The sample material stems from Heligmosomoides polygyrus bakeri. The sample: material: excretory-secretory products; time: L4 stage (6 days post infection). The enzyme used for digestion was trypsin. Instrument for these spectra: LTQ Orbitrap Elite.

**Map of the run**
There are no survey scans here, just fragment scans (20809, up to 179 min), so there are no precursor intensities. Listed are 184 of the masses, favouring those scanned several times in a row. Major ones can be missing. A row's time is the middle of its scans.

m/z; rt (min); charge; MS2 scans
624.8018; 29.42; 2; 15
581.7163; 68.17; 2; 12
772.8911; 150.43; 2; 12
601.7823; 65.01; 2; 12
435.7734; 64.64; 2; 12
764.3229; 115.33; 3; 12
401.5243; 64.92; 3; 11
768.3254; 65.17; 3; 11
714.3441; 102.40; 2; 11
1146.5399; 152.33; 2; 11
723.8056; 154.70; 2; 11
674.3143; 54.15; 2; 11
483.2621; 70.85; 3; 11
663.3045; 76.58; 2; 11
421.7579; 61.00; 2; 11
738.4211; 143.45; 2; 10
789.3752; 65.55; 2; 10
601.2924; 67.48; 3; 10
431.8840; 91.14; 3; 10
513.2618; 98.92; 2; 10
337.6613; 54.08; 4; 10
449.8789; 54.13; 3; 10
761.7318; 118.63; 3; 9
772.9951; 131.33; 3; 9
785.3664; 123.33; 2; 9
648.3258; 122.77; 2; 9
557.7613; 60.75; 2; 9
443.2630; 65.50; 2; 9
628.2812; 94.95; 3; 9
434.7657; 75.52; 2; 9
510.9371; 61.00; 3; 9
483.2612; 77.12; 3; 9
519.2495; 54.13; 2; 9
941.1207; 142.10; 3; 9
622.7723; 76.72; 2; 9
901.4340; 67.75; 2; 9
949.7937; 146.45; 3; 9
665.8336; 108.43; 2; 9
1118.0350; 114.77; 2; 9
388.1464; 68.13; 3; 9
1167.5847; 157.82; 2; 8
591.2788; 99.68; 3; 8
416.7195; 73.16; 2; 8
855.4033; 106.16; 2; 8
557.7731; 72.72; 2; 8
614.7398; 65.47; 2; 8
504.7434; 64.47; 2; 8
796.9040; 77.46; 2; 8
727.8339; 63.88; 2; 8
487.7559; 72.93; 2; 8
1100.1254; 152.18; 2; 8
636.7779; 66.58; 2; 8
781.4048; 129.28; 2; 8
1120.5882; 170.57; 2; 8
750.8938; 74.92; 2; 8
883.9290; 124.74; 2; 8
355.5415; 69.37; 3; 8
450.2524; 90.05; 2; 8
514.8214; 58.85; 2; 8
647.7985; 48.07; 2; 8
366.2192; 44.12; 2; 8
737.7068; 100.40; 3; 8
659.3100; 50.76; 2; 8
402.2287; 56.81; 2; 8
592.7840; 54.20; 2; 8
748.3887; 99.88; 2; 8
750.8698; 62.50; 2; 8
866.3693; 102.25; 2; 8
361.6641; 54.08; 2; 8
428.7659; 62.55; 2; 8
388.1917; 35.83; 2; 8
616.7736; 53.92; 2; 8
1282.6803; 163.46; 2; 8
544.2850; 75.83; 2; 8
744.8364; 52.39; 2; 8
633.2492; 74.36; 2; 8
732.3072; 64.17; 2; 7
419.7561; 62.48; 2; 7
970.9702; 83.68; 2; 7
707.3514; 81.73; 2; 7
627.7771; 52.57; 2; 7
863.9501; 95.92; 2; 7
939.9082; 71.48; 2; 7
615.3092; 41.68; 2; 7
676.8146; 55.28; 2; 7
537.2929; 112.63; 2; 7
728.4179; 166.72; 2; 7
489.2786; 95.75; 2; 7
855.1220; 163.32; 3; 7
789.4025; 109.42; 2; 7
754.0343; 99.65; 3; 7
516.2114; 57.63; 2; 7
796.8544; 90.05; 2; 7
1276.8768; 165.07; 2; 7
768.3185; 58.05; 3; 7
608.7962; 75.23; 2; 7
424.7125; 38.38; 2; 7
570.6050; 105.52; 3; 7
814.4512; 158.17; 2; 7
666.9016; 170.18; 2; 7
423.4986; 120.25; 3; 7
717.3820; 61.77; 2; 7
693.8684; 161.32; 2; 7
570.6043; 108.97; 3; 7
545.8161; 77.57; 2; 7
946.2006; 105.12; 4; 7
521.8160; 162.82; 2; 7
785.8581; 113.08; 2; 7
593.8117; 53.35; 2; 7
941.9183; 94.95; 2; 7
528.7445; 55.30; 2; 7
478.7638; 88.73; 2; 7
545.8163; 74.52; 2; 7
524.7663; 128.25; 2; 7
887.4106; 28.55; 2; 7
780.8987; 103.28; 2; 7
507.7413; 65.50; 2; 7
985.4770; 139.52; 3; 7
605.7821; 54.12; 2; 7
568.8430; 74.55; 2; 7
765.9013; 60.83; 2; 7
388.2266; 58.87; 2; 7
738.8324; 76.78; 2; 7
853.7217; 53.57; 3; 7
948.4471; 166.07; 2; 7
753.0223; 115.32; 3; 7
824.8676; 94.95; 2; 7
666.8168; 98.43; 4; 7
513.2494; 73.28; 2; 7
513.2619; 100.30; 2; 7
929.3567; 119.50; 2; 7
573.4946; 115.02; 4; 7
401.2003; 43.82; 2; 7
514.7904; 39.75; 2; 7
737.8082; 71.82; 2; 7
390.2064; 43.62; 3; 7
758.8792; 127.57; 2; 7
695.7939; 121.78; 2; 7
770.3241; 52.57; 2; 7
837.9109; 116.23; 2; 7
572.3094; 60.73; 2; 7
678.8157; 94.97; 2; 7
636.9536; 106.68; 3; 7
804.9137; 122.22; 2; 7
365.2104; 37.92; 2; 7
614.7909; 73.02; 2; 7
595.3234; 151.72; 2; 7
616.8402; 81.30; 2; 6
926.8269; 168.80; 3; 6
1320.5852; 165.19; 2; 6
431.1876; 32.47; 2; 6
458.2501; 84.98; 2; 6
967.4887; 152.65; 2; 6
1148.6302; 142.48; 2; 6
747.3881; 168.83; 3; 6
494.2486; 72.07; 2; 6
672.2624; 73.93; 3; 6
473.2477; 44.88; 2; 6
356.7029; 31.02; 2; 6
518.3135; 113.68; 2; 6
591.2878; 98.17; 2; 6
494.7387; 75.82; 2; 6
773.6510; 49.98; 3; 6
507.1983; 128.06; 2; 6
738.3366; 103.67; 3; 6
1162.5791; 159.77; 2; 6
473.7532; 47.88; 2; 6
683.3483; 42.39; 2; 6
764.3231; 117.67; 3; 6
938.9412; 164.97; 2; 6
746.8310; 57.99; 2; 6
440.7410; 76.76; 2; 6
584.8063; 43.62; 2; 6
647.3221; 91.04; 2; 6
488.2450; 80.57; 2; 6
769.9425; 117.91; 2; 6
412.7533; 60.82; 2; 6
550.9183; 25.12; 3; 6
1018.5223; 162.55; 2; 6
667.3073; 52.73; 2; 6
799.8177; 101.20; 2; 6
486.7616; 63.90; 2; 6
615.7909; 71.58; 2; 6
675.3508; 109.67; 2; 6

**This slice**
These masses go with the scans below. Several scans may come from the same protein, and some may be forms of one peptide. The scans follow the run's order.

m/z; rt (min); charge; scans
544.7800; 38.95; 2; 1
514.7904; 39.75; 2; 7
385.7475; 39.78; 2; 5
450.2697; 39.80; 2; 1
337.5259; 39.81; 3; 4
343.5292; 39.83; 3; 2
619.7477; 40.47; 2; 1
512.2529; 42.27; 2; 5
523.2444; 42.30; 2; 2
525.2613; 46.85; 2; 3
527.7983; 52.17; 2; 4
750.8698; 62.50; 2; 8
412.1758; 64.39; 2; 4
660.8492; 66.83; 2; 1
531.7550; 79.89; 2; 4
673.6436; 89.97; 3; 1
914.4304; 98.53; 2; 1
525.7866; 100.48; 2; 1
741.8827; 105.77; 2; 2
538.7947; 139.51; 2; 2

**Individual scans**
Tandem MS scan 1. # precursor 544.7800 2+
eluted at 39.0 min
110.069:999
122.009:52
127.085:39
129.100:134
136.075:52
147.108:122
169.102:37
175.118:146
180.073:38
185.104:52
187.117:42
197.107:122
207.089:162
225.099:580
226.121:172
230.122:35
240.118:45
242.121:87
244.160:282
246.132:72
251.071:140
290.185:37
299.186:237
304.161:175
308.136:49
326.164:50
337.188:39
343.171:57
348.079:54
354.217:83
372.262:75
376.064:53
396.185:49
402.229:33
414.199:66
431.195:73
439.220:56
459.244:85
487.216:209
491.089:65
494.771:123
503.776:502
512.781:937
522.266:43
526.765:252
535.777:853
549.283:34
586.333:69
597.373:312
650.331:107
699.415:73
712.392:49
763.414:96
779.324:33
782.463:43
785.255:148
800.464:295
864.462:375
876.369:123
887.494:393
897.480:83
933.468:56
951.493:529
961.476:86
Annotated peaks: no ion series assigned
Candidates: no peptide assigned

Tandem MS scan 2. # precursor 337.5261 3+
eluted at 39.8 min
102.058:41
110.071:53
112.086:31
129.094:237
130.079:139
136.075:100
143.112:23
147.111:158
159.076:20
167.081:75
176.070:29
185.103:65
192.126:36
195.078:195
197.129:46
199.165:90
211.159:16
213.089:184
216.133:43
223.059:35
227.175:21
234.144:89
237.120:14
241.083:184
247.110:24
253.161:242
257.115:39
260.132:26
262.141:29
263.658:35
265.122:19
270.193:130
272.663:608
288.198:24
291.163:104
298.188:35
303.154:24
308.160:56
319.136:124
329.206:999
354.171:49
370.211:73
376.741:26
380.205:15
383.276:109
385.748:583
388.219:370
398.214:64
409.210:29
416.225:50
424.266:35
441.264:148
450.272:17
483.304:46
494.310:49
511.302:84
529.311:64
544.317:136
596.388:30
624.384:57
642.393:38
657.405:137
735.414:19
Annotated peaks: y1 +K at 147.11, y2 +S at 234.14, y3 +G at 291.16, y4 +P at 388.22, y5 +R at 544.32, y5(2+) at 272.66, y6 +L at 657.41, y6(2+) at 329.21, y7(2+) +L at 385.75, y8(2+) +E(-h2o) at 441.26, b2 +EE(-h2o) at 241.08, b3 +L at 354.17, y2-H2O at 216.13, y4-H2O at 370.21, y5-H2O(2+) at 263.66, y7-H2O(2+) at 376.74, a2 at 213.09, internal LL at 227.18, internal LR at 270.19, internal LLR at 383.28, internal RPGS at 398.21, internal LRPG at 424.27, internal E(-h2o)LLR at 494.31, immonium R-NH3 at 112.09
Candidates: {"EE(-h2o)LLRPGSK": "more likely than not, 65%", "E(-h2o)ELLRPGSK": "less likely, 25%"}
Positional isomers that this scan does not fully resolve.

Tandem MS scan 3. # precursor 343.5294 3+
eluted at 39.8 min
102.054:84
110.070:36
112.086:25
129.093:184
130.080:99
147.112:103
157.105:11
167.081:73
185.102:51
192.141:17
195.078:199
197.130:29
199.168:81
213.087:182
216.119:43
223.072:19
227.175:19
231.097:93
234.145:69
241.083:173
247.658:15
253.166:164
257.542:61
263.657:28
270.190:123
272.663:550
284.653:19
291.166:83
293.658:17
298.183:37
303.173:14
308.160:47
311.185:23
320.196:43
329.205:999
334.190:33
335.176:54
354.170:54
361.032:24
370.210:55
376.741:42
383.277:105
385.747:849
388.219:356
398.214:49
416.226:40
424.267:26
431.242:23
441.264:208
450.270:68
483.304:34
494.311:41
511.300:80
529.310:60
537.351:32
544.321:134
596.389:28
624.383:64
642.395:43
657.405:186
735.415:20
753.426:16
Annotated peaks: y1 +K at 147.11, y2 +S at 234.15, y3 +G at 291.17, y4 +P at 388.22, y5 +R at 544.32, y5(2+) at 272.66, y6 +L at 657.41, y6(2+) at 329.21, y7(2+) +L at 385.75, y8(2+) +E at 450.27, y4-H2O at 370.21, y5-H2O(2+) at 263.66, y7-H2O(2+) at 376.74, y8-H2O(2+) at 441.26, b2-H2O at 241.08, b3-H2O at 354.17, a1 at 102.05, a2 at 231.10, internal LL at 227.18, internal LLR at 383.28, internal RPGS at 398.21, internal LRPG at 424.27, immonium R-NH3 at 112.09
Candidates: {"EELLRPGSK": "almost certain, 99%"}

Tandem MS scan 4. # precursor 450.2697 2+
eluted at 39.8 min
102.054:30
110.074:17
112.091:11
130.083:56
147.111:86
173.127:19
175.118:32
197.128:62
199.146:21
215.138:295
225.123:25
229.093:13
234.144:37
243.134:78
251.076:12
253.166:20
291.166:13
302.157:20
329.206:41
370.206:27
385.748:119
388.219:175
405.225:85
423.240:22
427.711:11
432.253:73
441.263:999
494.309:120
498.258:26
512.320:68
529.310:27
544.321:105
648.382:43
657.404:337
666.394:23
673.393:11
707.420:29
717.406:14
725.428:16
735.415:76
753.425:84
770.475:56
Against scan 3, this peptide measures about 129.04 Da lighter. Recurring here: scan 3's y1, y2, y3, y4, y5, y6, y6(2+) and y7(2+).
Annotated peaks: y1 +K at 147.11, y2 +S at 234.14, y3 +G at 291.17, y4 +P at 388.22, y5 +R at 544.32, y6 +L at 657.40, y6(2+) at 329.21, y7(2+) +L at 385.75, b2 +EL at 243.13, b4 +LR at 512.32, b6 +PG at 666.39, b7 +S at 753.43, y4-H2O at 370.21, b2-H2O at 225.12, b4-H2O at 494.31, b6-H2O at 648.38, b7-H2O at 735.42, a1 at 102.05, a2 at 215.14, a7 at 725.43, precursor-H2O(2+) at 441.26
Candidates: {"ELLRPGSK": "almost certain, 99%"}

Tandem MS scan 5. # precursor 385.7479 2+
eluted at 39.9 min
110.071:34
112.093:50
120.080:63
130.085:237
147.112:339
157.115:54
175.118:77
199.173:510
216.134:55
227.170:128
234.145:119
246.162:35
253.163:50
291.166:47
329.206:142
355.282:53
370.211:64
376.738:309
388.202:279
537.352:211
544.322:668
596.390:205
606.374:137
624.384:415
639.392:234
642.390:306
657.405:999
Relative to scan 4, the neutral mass is about 129.04 Da lighter. The peaks in common include scan 4's y1, y2, y3, y5, y6 and y6(2+). Shifted by that mass: scan 4's b6 to 537.35 (b5 here), b7 to 624.38 (b6 here).
Annotated peaks: y1 +K at 147.11, y2 +S at 234.15, y3 +G at 291.17, y5 +RP at 544.32, y6 +L at 657.41, y6(2+) at 329.21, b5 at 537.35, b6 +S at 624.38, y1-NH3 at 130.09, y2-H2O at 216.13, y4-H2O at 370.21, y6-H2O at 639.39, b6-H2O at 606.37, a3 at 355.28, a6 at 596.39
Candidates: {"LLRPGSK": "almost certain, 98%"}

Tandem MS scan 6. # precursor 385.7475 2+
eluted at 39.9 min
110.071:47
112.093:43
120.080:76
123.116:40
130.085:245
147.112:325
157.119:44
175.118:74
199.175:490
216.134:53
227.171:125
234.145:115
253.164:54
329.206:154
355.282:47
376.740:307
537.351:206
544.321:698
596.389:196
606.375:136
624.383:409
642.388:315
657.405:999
Same precursor as scan 5 and at about the same time. Shared peaks include scan 5's b5, b6, y1, y2, y5, y6 and y6(2+).
Annotated peaks: y1 +K at 147.11, y2 +S at 234.15, y5 +RPG at 544.32, y6 +L at 657.41, y6(2+) at 329.21, b5 at 537.35, b6 +S at 624.38, y1-NH3 at 130.09, y2-H2O at 216.13, b6-H2O at 606.38, a3 at 355.28, a6 at 596.39, precursor-H2O(2+) at 376.74
Candidates: {"LLRPGSK": "highly likely, 95%"}

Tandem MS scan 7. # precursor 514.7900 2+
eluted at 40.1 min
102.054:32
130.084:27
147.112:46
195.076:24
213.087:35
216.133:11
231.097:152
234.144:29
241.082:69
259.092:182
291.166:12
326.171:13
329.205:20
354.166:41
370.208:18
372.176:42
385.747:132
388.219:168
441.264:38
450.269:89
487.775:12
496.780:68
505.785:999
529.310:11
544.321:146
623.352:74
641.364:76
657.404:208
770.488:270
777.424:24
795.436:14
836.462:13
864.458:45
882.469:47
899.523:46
The same neutral mass as scan 3, in a different charge state and at about the same time. Shared peaks include scan 3's y2, y3, y4, y5, y6, y6(2+), y7(2+) and y8(2+).
Annotated peaks: y1 +K at 147.11, y2 +S at 234.14, y3 +G at 291.17, y4 +P at 388.22, y5 +R at 544.32, y6 +L at 657.40, y6(2+) at 329.21, y7 +L at 770.49, y7(2+) at 385.75, y8 +E at 899.52, y8(2+) at 450.27, b2 +EE at 259.09, b3 +L at 372.18, b5 +LR at 641.36, b7 +PG at 795.44, b8 +S at 882.47, y1-NH3 at 130.08, y2-H2O at 216.13, y4-H2O at 370.21, y8-H2O(2+) at 441.26, b2-H2O at 241.08, b3-H2O at 354.17, b5-H2O at 623.35, b7-H2O at 777.42, b8-H2O at 864.46, a1 at 102.05, a2 at 231.10, precursor-H2O(2+) at 505.79
Candidates: {"EELLRPGSK": "almost certain, 99%"}

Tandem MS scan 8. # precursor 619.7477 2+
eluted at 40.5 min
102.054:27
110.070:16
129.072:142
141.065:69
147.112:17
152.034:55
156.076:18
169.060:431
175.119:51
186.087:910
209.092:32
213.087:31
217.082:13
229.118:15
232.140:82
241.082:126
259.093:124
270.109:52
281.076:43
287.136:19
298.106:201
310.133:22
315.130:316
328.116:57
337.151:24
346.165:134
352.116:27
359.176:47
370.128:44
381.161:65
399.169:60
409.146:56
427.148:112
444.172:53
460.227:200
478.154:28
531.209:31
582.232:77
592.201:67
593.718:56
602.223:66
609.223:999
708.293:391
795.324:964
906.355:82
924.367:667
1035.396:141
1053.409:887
Annotated peaks: y1 +K at 147.11, y6 at 708.29, y7 +S at 795.32, y8 +E at 924.37, b3 +ENA at 315.13, b4 +E at 444.17, b5 +S at 531.21, y8-H2O at 906.36, b3-NH3 at 298.11, b4-NH3 at 427.15, a1 at 102.05, a3 at 287.14
Candidates: {"ENAESMEDDAK": "less likely, 30%"}

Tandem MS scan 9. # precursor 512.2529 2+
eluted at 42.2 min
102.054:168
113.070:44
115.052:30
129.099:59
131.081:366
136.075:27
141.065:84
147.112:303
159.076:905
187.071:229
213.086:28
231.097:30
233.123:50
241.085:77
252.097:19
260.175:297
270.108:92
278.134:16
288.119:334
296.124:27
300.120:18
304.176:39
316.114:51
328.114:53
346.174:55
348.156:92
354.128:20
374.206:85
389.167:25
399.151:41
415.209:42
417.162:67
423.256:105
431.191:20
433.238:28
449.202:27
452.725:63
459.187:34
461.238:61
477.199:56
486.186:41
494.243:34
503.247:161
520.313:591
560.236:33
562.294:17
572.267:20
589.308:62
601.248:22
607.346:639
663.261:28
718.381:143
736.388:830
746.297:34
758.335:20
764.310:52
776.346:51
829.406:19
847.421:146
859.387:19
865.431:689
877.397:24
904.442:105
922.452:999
Annotated peaks: y1 +K at 147.11, y3 +YI at 423.26, y4 +P at 520.31, y5 +S at 607.35, y5(2+) at 304.18, y6 +E at 736.39, y7 +E at 865.43, y8 +G at 922.45, b2 +TG at 159.08, b3 +E at 288.12, b4 +E at 417.16, b6 +SP at 601.25, b7 +Y at 764.31, b8 +I at 877.40, y6-H2O at 718.38, y7-H2O at 847.42, y8-H2O at 904.44, y8-H2O(2+) at 452.73, b2-H2O at 141.07, b3-H2O at 270.11, b4-H2O at 399.15, b5-H2O at 486.19, b7-H2O at 746.30, b8-H2O at 859.39, a2 at 131.08, a4 at 389.17, precursor-H2O(2+) at 503.25, internal GE at 187.07, internal GEE at 316.11, internal SPY at 348.16, internal PYI at 374.21, internal SPYI at 461.24, internal ESPY at 477.20, immonium E at 102.05, immonium Y at 136.08
Candidates: {"TGEESPYIK": "almost certain, 99%"}

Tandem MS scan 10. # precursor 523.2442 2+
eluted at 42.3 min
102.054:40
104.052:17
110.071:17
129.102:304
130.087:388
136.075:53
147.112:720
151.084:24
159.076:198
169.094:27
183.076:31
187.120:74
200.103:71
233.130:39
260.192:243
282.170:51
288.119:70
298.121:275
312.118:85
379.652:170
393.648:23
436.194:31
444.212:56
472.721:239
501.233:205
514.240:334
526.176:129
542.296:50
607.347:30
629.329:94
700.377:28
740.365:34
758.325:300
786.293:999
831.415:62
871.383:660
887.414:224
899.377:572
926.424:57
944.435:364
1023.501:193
Compared with scan 9, this peptide measures about 21.98 Da heavier. Recurring here: scan 9's b2, b3, y1 and y5. Shifted by that mass: scan 9's b7 to 786.29, b8 to 899.38, y7 to 887.41, y8 to 944.44.
Annotated peaks: y1 +K at 147.11, y5 at 607.35, y7 +EE(na) at 887.41, y7(2+) at 444.21, y8 +G at 944.44, y8(2+) at 472.72, b2 +TG at 159.08, b3 +E at 288.12, b5 +E(na)S at 526.18, b7 +PY at 786.29, b8 +I at 899.38, y1-H2O at 129.10, y1-NH3 at 130.09, y6-H2O at 740.37, y8-H2O at 926.42, a8 at 871.38, precursor-H2O(2+) at 514.24, immonium E at 102.05, immonium Y at 136.08
Candidates: {"TGEESPYIK plus a sodium ion in place of a proton (+21.982 Da), site not determined": "highly likely, 90%"}

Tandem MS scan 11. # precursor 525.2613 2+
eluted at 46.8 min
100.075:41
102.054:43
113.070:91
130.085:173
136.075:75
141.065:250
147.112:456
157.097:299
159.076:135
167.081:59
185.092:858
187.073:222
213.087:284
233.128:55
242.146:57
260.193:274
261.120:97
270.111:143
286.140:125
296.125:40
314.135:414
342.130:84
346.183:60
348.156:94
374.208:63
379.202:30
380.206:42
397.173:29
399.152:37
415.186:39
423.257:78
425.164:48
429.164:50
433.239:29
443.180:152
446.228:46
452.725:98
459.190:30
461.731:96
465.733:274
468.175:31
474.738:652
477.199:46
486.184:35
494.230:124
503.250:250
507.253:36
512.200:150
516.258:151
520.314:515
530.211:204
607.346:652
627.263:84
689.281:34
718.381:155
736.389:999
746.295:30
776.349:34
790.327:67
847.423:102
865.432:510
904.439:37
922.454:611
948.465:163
Compared with scan 9, the neutral mass is about 26.02 Da heavier. The peaks in common include that scan's y1, y3, y4, y5, y6, y7 and y8. Moved by the same mass: scan 9's b2 to 185.09, b3 to 314.14, b4 to 443.18, b6 to 627.26, b7 to 790.33.
Annotated peaks: y1 +K at 147.11, y3 +YI at 423.26, y4 +P at 520.31, y5 +S at 607.35, y6 +E at 736.39, y7 +E at 865.43, y8 +G at 922.45, y8(2+) at 461.73, b2 +(+26)-TG at 185.09, b3 +E at 314.14, b4 +E at 443.18, b5 +S at 530.21, b6 +P at 627.26, b7 +Y at 790.33, y1-NH3 at 130.09, y6-H2O at 718.38, y7-H2O at 847.42, y8-H2O at 904.44, y8-H2O(2+) at 452.73, b2-H2O at 167.08, b3-H2O at 296.13, b4-H2O at 425.16, b5-H2O at 512.20, a1 at 100.08, a2 at 157.10, a3 at 286.14, a4 at 415.19, precursor-H2O(2+) at 516.26, internal GE-CO at 159.08, internal GE at 187.07, internal SPY at 348.16, internal PYI at 374.21, internal ESPY at 477.20, immonium E at 102.05, immonium Y at 136.08
Candidates: {"(+26)-TGEESPYIK": "highly likely, 85%"}

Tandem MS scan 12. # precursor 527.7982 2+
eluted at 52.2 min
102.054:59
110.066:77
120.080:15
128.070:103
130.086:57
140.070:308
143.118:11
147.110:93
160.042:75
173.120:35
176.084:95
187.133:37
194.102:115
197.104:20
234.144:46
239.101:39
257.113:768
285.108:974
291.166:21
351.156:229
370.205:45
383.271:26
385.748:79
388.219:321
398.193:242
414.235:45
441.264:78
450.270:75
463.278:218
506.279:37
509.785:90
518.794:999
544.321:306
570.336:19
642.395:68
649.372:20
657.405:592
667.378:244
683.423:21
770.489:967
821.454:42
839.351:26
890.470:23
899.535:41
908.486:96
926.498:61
Against scan 3, the neutral mass is about 26.02 Da heavier. Recurring here: that scan's y1, y2, y3, y4, y5, y6, y7(2+) and y8(2+).
Annotated peaks: y1 +K at 147.11, y2 +S at 234.14, y3 +G at 291.17, y4 +P at 388.22, y5 +R at 544.32, y6 +L at 657.41, y7 +L at 770.49, y7(2+) at 385.75, y8 +E at 899.54, y8(2+) at 450.27, b2 +(+26)-EE at 285.11, b3 +L at 398.19, b5 +LR at 667.38, b7 +PG at 821.45, b8 +S at 908.49, y1-NH3 at 130.09, y4-H2O at 370.21, y8-H2O(2+) at 441.26, b5-H2O at 649.37, b8-H2O at 890.47, a1 at 128.07, a2 at 257.11, precursor-H2O(2+) at 518.79, immonium E at 102.05
Candidates: {"(+26)-EELLRPGSK": "highly likely, 90%"}

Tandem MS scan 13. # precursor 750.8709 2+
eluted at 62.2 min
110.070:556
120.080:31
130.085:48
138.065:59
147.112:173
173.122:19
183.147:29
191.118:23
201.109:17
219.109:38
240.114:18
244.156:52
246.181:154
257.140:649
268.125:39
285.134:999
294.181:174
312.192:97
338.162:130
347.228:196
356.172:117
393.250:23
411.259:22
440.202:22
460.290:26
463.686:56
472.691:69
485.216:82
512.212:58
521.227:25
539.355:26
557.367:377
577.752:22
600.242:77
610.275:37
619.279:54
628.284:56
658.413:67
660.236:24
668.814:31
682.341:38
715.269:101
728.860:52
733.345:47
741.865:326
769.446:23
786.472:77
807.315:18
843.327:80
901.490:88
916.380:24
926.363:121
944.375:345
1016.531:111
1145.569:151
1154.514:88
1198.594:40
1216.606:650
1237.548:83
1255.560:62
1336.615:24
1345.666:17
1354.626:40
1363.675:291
Annotated peaks: y1 +K at 147.11, y2 +V at 246.18, y3 +T at 347.23, y5 +PL at 557.37, y6 +T at 658.41, y7 +Q at 786.47, y9 +DD at 1016.53, y10 +E at 1145.57, y11 +A at 1216.61, y12 +F at 1363.68, y12(2+) at 682.34, b2 +HF at 285.13, b3 +A at 356.17, b4 +E at 485.22, b5 +D at 600.24, b6 +D at 715.27, b7 +Q at 843.33, b8 +T at 944.38, b8(2+) at 472.69, b10 +PL at 1154.51, b11 +T at 1255.56, b11(2+) at 628.28, b12 +V at 1354.63, y1-NH3 at 130.09, y5-H2O at 539.36, y7-NH3 at 769.45, y11-H2O at 1198.59, y12-H2O at 1345.67, b3-H2O at 338.16, b8-H2O at 926.36, b8-H2O(2+) at 463.69, b9-H2O(2+) at 512.21, b11-H2O at 1237.55, b11-H2O(2+) at 619.28, b12-H2O at 1336.62, b12-H2O(2+) at 668.81, a2 at 257.14, a8 at 916.38, precursor-H2O(2+) at 741.87, internal TPL-H2O at 294.18, internal TPL at 312.19, internal PLTV at 411.26, immonium H at 110.07, immonium F at 120.08
Candidates: {"HFAEDDQTPLTVK": "almost certain, 99%"}

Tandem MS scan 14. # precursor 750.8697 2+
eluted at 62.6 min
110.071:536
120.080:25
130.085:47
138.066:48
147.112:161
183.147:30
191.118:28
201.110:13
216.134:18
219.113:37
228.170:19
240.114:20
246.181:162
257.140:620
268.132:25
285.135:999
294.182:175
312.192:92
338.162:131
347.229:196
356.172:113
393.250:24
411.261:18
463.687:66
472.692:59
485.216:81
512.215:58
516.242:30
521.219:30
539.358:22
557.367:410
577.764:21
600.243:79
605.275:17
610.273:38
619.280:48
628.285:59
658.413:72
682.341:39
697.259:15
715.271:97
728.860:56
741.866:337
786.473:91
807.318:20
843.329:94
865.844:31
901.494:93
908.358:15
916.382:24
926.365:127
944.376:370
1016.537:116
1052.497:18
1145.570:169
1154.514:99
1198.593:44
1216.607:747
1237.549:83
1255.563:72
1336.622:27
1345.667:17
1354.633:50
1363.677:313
The same precursor as scan 13 and at about the same time. Recurring here: that scan's y5, y6, y7, y9, y10, y11, y12 and y12(2+).
Annotated peaks: y1 +K at 147.11, y2 +V at 246.18, y3 +T at 347.23, y5 +PL at 557.37, y6 +T at 658.41, y7 +Q at 786.47, y8 +D at 901.49, y9 +D at 1016.54, y10 +E at 1145.57, y11 +A at 1216.61, y12 +F at 1363.68, y12(2+) at 682.34, b2 +HF at 285.14, b3 +A at 356.17, b4 +E at 485.22, b5 +D at 600.24, b6 +D at 715.27, b7 +Q at 843.33, b8 +T at 944.38, b8(2+) at 472.69, b9(2+) +P at 521.22, b10 +L at 1154.51, b10(2+) at 577.76, b11 +T at 1255.56, b11(2+) at 628.29, b12 +V at 1354.63, y1-NH3 at 130.09, y2-H2O at 228.17, y5-H2O at 539.36, y11-H2O at 1198.59, y12-H2O at 1345.67, b3-H2O at 338.16, b6-H2O at 697.26, b8-H2O at 926.37, b8-H2O(2+) at 463.69, b9-H2O(2+) at 512.22, b11-H2O at 1237.55, b11-H2O(2+) at 619.28, b12-H2O at 1336.62, a2 at 257.14, a8 at 916.38, precursor-H2O(2+) at 741.87, internal FA-CO at 191.12, internal FA at 219.11, internal TPL-H2O at 294.18, internal TPL at 312.19, internal PLTV at 411.26, immonium H at 110.07, immonium F at 120.08
Candidates: {"HFAEDDQTPLTVK": "almost certain, 99%"}

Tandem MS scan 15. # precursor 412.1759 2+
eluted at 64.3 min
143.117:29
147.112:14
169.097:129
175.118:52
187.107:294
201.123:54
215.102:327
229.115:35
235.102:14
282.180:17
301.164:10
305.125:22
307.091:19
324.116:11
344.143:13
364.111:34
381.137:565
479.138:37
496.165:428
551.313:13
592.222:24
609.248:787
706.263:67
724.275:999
Annotated peaks: y1 +R at 175.12, y2 +C(mmts) at 324.12, y3 +G at 381.14, y4 +D at 496.17, y5 +L at 609.25, y5(2+) at 305.13, y6 +D at 724.28, b2 +VD at 215.10, y2-NH3 at 307.09, y3-NH3 at 364.11, y4-NH3 at 479.14, y5-NH3 at 592.22, y6-H2O at 706.26, a2 at 187.11, internal DLD at 344.14
Candidates: {"VDLDGC(mmts)R": "more likely than not, 75%"}

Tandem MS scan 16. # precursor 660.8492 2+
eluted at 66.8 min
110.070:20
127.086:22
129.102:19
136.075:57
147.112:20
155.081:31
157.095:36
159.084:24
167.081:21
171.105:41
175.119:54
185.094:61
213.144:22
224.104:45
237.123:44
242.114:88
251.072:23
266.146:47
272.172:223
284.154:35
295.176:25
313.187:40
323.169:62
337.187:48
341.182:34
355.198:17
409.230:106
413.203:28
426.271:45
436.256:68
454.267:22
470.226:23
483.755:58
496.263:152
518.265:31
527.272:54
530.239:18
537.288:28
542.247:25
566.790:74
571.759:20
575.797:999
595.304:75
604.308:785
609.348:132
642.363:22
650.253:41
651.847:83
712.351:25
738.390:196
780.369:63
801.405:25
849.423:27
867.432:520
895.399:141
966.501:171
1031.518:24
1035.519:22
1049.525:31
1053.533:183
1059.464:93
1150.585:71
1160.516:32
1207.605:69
Annotated peaks: no ion series assigned
Candidates: not identified

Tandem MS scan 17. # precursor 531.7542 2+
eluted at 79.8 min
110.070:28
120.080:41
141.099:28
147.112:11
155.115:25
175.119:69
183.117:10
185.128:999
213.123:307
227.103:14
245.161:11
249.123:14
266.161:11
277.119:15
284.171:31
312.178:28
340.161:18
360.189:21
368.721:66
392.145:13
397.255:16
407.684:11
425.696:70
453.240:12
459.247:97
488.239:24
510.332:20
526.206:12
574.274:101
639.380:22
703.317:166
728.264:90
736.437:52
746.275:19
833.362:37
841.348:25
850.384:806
Annotated peaks: y1 +R at 175.12, y2 +H at 312.18, y3 +F at 459.25, y4 +D at 574.27, y5 +E at 703.32, y6 +F at 850.38, y6(2+) at 425.70, b2 +(+26)-SV at 213.12, b3 +F at 360.19, y6-NH3 at 833.36, a2 at 185.13, internal FE-CO at 249.12, internal FE at 277.12, internal FED at 392.15, immonium H at 110.07, immonium F at 120.08
Candidates: {"(+26)-SVFEDFHR": "less likely, 35%"}

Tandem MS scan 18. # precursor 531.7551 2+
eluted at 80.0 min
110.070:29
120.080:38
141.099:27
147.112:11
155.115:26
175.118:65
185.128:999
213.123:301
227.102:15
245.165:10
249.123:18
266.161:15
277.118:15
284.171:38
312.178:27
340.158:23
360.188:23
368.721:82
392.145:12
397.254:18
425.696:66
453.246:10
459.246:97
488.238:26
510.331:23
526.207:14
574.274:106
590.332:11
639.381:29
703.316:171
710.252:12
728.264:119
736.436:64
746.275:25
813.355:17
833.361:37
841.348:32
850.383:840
Annotated peaks: y1 +R at 175.12, y2 +H at 312.18, y3 +F at 459.25, y4 +D at 574.27, y5 +E at 703.32, y6 +F at 850.38, y6(2+) at 425.70, b2 +(+26)-SV at 213.12, b3 +F at 360.19, y6-NH3 at 833.36, a2 at 185.13, internal FE-CO at 249.12, internal FE at 277.12, internal FED at 392.15, immonium H at 110.07, immonium F at 120.08
Candidates: {"(+26)-SVFEDFHR": "less likely, 30%"}

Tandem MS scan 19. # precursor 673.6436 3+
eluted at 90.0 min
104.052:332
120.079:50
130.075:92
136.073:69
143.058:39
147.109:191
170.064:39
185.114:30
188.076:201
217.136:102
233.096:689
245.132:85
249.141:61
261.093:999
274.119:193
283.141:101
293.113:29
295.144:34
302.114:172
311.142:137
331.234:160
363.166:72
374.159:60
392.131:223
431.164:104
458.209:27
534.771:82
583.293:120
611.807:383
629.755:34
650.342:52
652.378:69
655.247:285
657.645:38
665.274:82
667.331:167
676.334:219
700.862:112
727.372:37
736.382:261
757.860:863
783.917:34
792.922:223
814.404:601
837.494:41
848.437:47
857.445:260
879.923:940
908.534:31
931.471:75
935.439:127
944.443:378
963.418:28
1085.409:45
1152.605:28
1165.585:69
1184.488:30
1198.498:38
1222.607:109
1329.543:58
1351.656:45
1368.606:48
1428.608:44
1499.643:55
Annotated peaks: y3 +AIK at 331.23, y9 at 931.47, y10(2+) +H at 534.77, y11 +P at 1165.59, y11(2+) at 583.29, y12 +G at 1222.61, y12(2+) at 611.81, y13 +E at 1351.66, y13(2+) at 676.33, y14(2+) +Y at 757.86, y15(2+) +L at 814.40, y16(2+) +M at 879.92, y17(2+) +E at 944.44, b2 +ME at 261.09, b3 +M at 392.13, y17-H2O(2+) at 935.44, a2 at 233.10, internal ML-CO at 217.14, internal ML at 245.13, internal YE at 293.11, immonium M at 104.05
Candidates: {"MEMLYEGPHDDEAAVAIK": "almost certain, 99%"}
Another precursor seems to contribute: DWEIATFDEAGKPAHTVK/3 at m/z 672.33, with b2 at 302.11, y6 at 652.38, y8 at 837.49, y9 at 908.53, y11 at 1152.61

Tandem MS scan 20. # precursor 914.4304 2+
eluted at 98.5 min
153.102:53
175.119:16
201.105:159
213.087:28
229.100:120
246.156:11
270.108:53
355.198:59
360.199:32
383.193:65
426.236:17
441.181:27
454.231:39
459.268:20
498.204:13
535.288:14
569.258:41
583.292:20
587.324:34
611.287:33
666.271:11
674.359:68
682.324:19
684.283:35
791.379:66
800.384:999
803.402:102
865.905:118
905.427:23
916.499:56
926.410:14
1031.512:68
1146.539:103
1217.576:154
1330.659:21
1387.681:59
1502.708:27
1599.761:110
Annotated peaks: y1 +R at 175.12, y2 +A at 246.16, y3 +N at 360.20, y4 +V at 459.27, y6 +GA at 587.32, y7 +S at 674.36, y8 +E at 803.40, y10 +DI at 1031.51, y11 +D at 1146.54, y12 +A at 1217.58, y13 +L at 1330.66, y14 +G at 1387.68, y15 +D at 1502.71, y16 +P at 1599.76, y16(2+) at 800.38, y17(2+) +M at 865.91, b2 +PM at 229.10, b4 +PD at 441.18, b5 +G at 498.20, b6 +L at 611.29, b7 +A at 682.32, y16-H2O(2+) at 791.38, a2 at 201.11, a6 at 583.29, precursor-H2O(2+) at 905.43, internal PD at 213.09, internal PDG at 270.11, internal PDGL at 383.19, internal PDGLA at 454.23, internal PDGLAD at 569.26
Candidates: {"PMPDGLADDIESGAVNAR": "almost certain, 99%"}

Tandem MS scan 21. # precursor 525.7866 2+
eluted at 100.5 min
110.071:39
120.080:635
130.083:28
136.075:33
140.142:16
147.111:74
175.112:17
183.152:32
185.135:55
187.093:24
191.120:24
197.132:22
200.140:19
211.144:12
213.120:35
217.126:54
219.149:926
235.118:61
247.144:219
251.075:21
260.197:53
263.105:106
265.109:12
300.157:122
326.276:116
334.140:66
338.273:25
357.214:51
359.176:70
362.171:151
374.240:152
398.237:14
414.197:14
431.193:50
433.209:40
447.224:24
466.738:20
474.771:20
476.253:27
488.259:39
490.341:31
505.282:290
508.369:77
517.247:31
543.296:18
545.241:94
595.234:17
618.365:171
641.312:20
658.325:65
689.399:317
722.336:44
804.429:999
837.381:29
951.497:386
Annotated peaks: y1 +K at 147.11, y2 +I at 260.20, y3 +N at 374.24, y4 +M at 505.28, y5 +I at 618.37, y6 +A at 689.40, y7 +D at 804.43, y8 +F at 951.50, y8(2+) at 476.25, b2 +VF at 247.14, b3 +D at 362.17, b4 +A at 433.21, y3-NH3 at 357.21, a2 at 219.15, internal FD at 263.11, internal DAI at 300.16, internal FDA at 334.14, internal IMN at 359.18, internal DAIM at 431.19, internal FDAI at 447.22, immonium F at 120.08
Candidates: {"VFDAIMNIK": "almost certain, 99%"}

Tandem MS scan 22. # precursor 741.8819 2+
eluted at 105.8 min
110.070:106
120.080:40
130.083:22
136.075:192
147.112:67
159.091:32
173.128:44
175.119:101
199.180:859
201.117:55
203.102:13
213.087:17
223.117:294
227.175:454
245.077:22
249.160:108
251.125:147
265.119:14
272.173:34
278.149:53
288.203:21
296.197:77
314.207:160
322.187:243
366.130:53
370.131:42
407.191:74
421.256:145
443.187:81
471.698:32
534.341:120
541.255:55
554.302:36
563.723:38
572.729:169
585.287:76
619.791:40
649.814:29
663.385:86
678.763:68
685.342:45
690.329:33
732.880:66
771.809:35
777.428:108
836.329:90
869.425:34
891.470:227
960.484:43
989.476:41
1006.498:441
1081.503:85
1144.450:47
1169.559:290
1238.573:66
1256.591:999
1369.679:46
Annotated peaks: y1 +R at 175.12, y2 +F at 322.19, y3 +V at 421.26, y4 +L at 534.34, y5 +E at 663.39, y6 +N at 777.43, y7 +N at 891.47, y8 +D at 1006.50, y9 +Y at 1169.56, y9(2+) at 585.29, y10 +S at 1256.59, y11 +L at 1369.68, y11(2+) at 685.34, b2 +LL at 227.18, b3 +S at 314.21, y8-NH3 at 989.48, y10-H2O at 1238.57, y10-H2O(2+) at 619.79, b3-H2O at 296.20, a2 at 199.18, precursor-H2O(2+) at 732.88, internal SYD at 366.13, immonium F at 120.08, immonium Y at 136.08
Candidates: {"LLSYDNNELVFR": "almost certain, 99%"}

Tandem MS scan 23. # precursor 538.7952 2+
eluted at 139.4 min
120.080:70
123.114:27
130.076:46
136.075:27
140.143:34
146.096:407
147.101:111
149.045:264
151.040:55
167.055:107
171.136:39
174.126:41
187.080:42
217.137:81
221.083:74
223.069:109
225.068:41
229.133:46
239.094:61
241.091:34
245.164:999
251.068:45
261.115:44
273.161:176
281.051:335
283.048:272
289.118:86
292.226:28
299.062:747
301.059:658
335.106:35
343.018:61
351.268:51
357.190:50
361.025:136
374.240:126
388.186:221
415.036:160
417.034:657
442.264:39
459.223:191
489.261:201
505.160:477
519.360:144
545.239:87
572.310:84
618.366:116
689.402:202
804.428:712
Compared with scan 21, the neutral mass is about 26.02 Da heavier. Shared peaks include scan 21's y3, y5, y6 and y7. Shifted by that mass: that scan's b2 to 273.16, b3 to 388.19, b4 to 459.22.
Annotated peaks: y3 +NIK at 374.24, y5 +IM at 618.37, y6 +A at 689.40, y7 +D at 804.43, b2 +(+26)-VF at 273.16, b3 +D at 388.19, b4 +A at 459.22, b5 +I at 572.31, a2 at 245.16, immonium F at 120.08
Candidates: {"(+26)-VFDAIMNIK": "highly likely, 85%"}

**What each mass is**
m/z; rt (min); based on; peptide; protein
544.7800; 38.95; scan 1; unassigned; -
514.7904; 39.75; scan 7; EELLRPGSK; Inhibitor_I29 domain-containing protein (A0A183F3W3)
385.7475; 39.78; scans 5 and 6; LLRPGSK; Inhibitor_I29 domain-containing protein (A0A183F3W3)
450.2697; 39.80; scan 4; ELLRPGSK; Inhibitor_I29 domain-containing protein (A0A183F3W3)
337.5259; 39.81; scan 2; EE(-h2o)LLRPGSK (site uncertain); Inhibitor_I29 domain-containing protein (A0A183F3W3)
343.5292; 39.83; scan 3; EELLRPGSK; Inhibitor_I29 domain-containing protein (A0A183F3W3)
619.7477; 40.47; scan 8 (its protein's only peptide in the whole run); ENAESMEDDAK (only a guess); SHNi-TPR domain-containing protein (A0A183GRZ2), if the peptide is right (rests on one peptide)
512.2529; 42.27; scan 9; TGEESPYIK; Inhibitor_I29 domain-containing protein (A0A183F3W3)
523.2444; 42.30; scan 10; TGEESPYIK and a sodium ion in place of a proton (+21.982 Da), position not fixed by the fragments; Inhibitor_I29 domain-containing protein (A0A183F3W3)
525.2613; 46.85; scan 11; (+26)-TGEESPYIK; Inhibitor_I29 domain-containing protein (A0A183F3W3)
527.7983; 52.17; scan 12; (+26)-EELLRPGSK; Inhibitor_I29 domain-containing protein (A0A183F3W3)
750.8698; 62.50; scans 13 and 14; HFAEDDQTPLTVK; Inhibitor_I29 domain-containing protein (A0A183F3W3)
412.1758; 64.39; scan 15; VDLDGC(mmts)R (uncertain); -
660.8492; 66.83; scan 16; unassigned; -
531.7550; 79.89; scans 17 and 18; (+26)-SVFEDFHR (only a guess); Inhibitor_I29 domain-containing protein (A0A183F3W3), if the peptide is right
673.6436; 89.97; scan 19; MEMLYEGPHDDEAAVAIK; Tr-type G domain-containing protein (A0A183FR02)
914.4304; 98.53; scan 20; PMPDGLADDIESGAVNAR; Tr-type G domain-containing protein (A0A183FR02)
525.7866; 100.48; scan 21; VFDAIMNIK; Tr-type G domain-containing protein (A0A183FR02)
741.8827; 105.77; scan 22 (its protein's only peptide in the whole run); LLSYDNNELVFR; DOMON domain-containing protein (A0A183GIV5) (rests on one peptide)
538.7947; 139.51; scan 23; (+26)-VFDAIMNIK; Tr-type G domain-containing protein (A0A183FR02)

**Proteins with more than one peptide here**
- Scans 2, 3, 4, 5, 6, 7, 9, 10, 11, 12, 13 and 14: 5 peptides of Inhibitor_I29 domain-containing protein (HPBE_LOCUS856, A0A183F3W3). These scans cover residues 54-71 and 77-89 of its 143 residues. Scans 17 and 18 may belong here too.
- Scans 19, 20, 21 and 23: 3 peptides of Tr-type G domain-containing protein (HPBE_LOCUS10213, A0A183FR02). These scans cover residues 294-302, 363-380 and 602-619 of its 852 residues.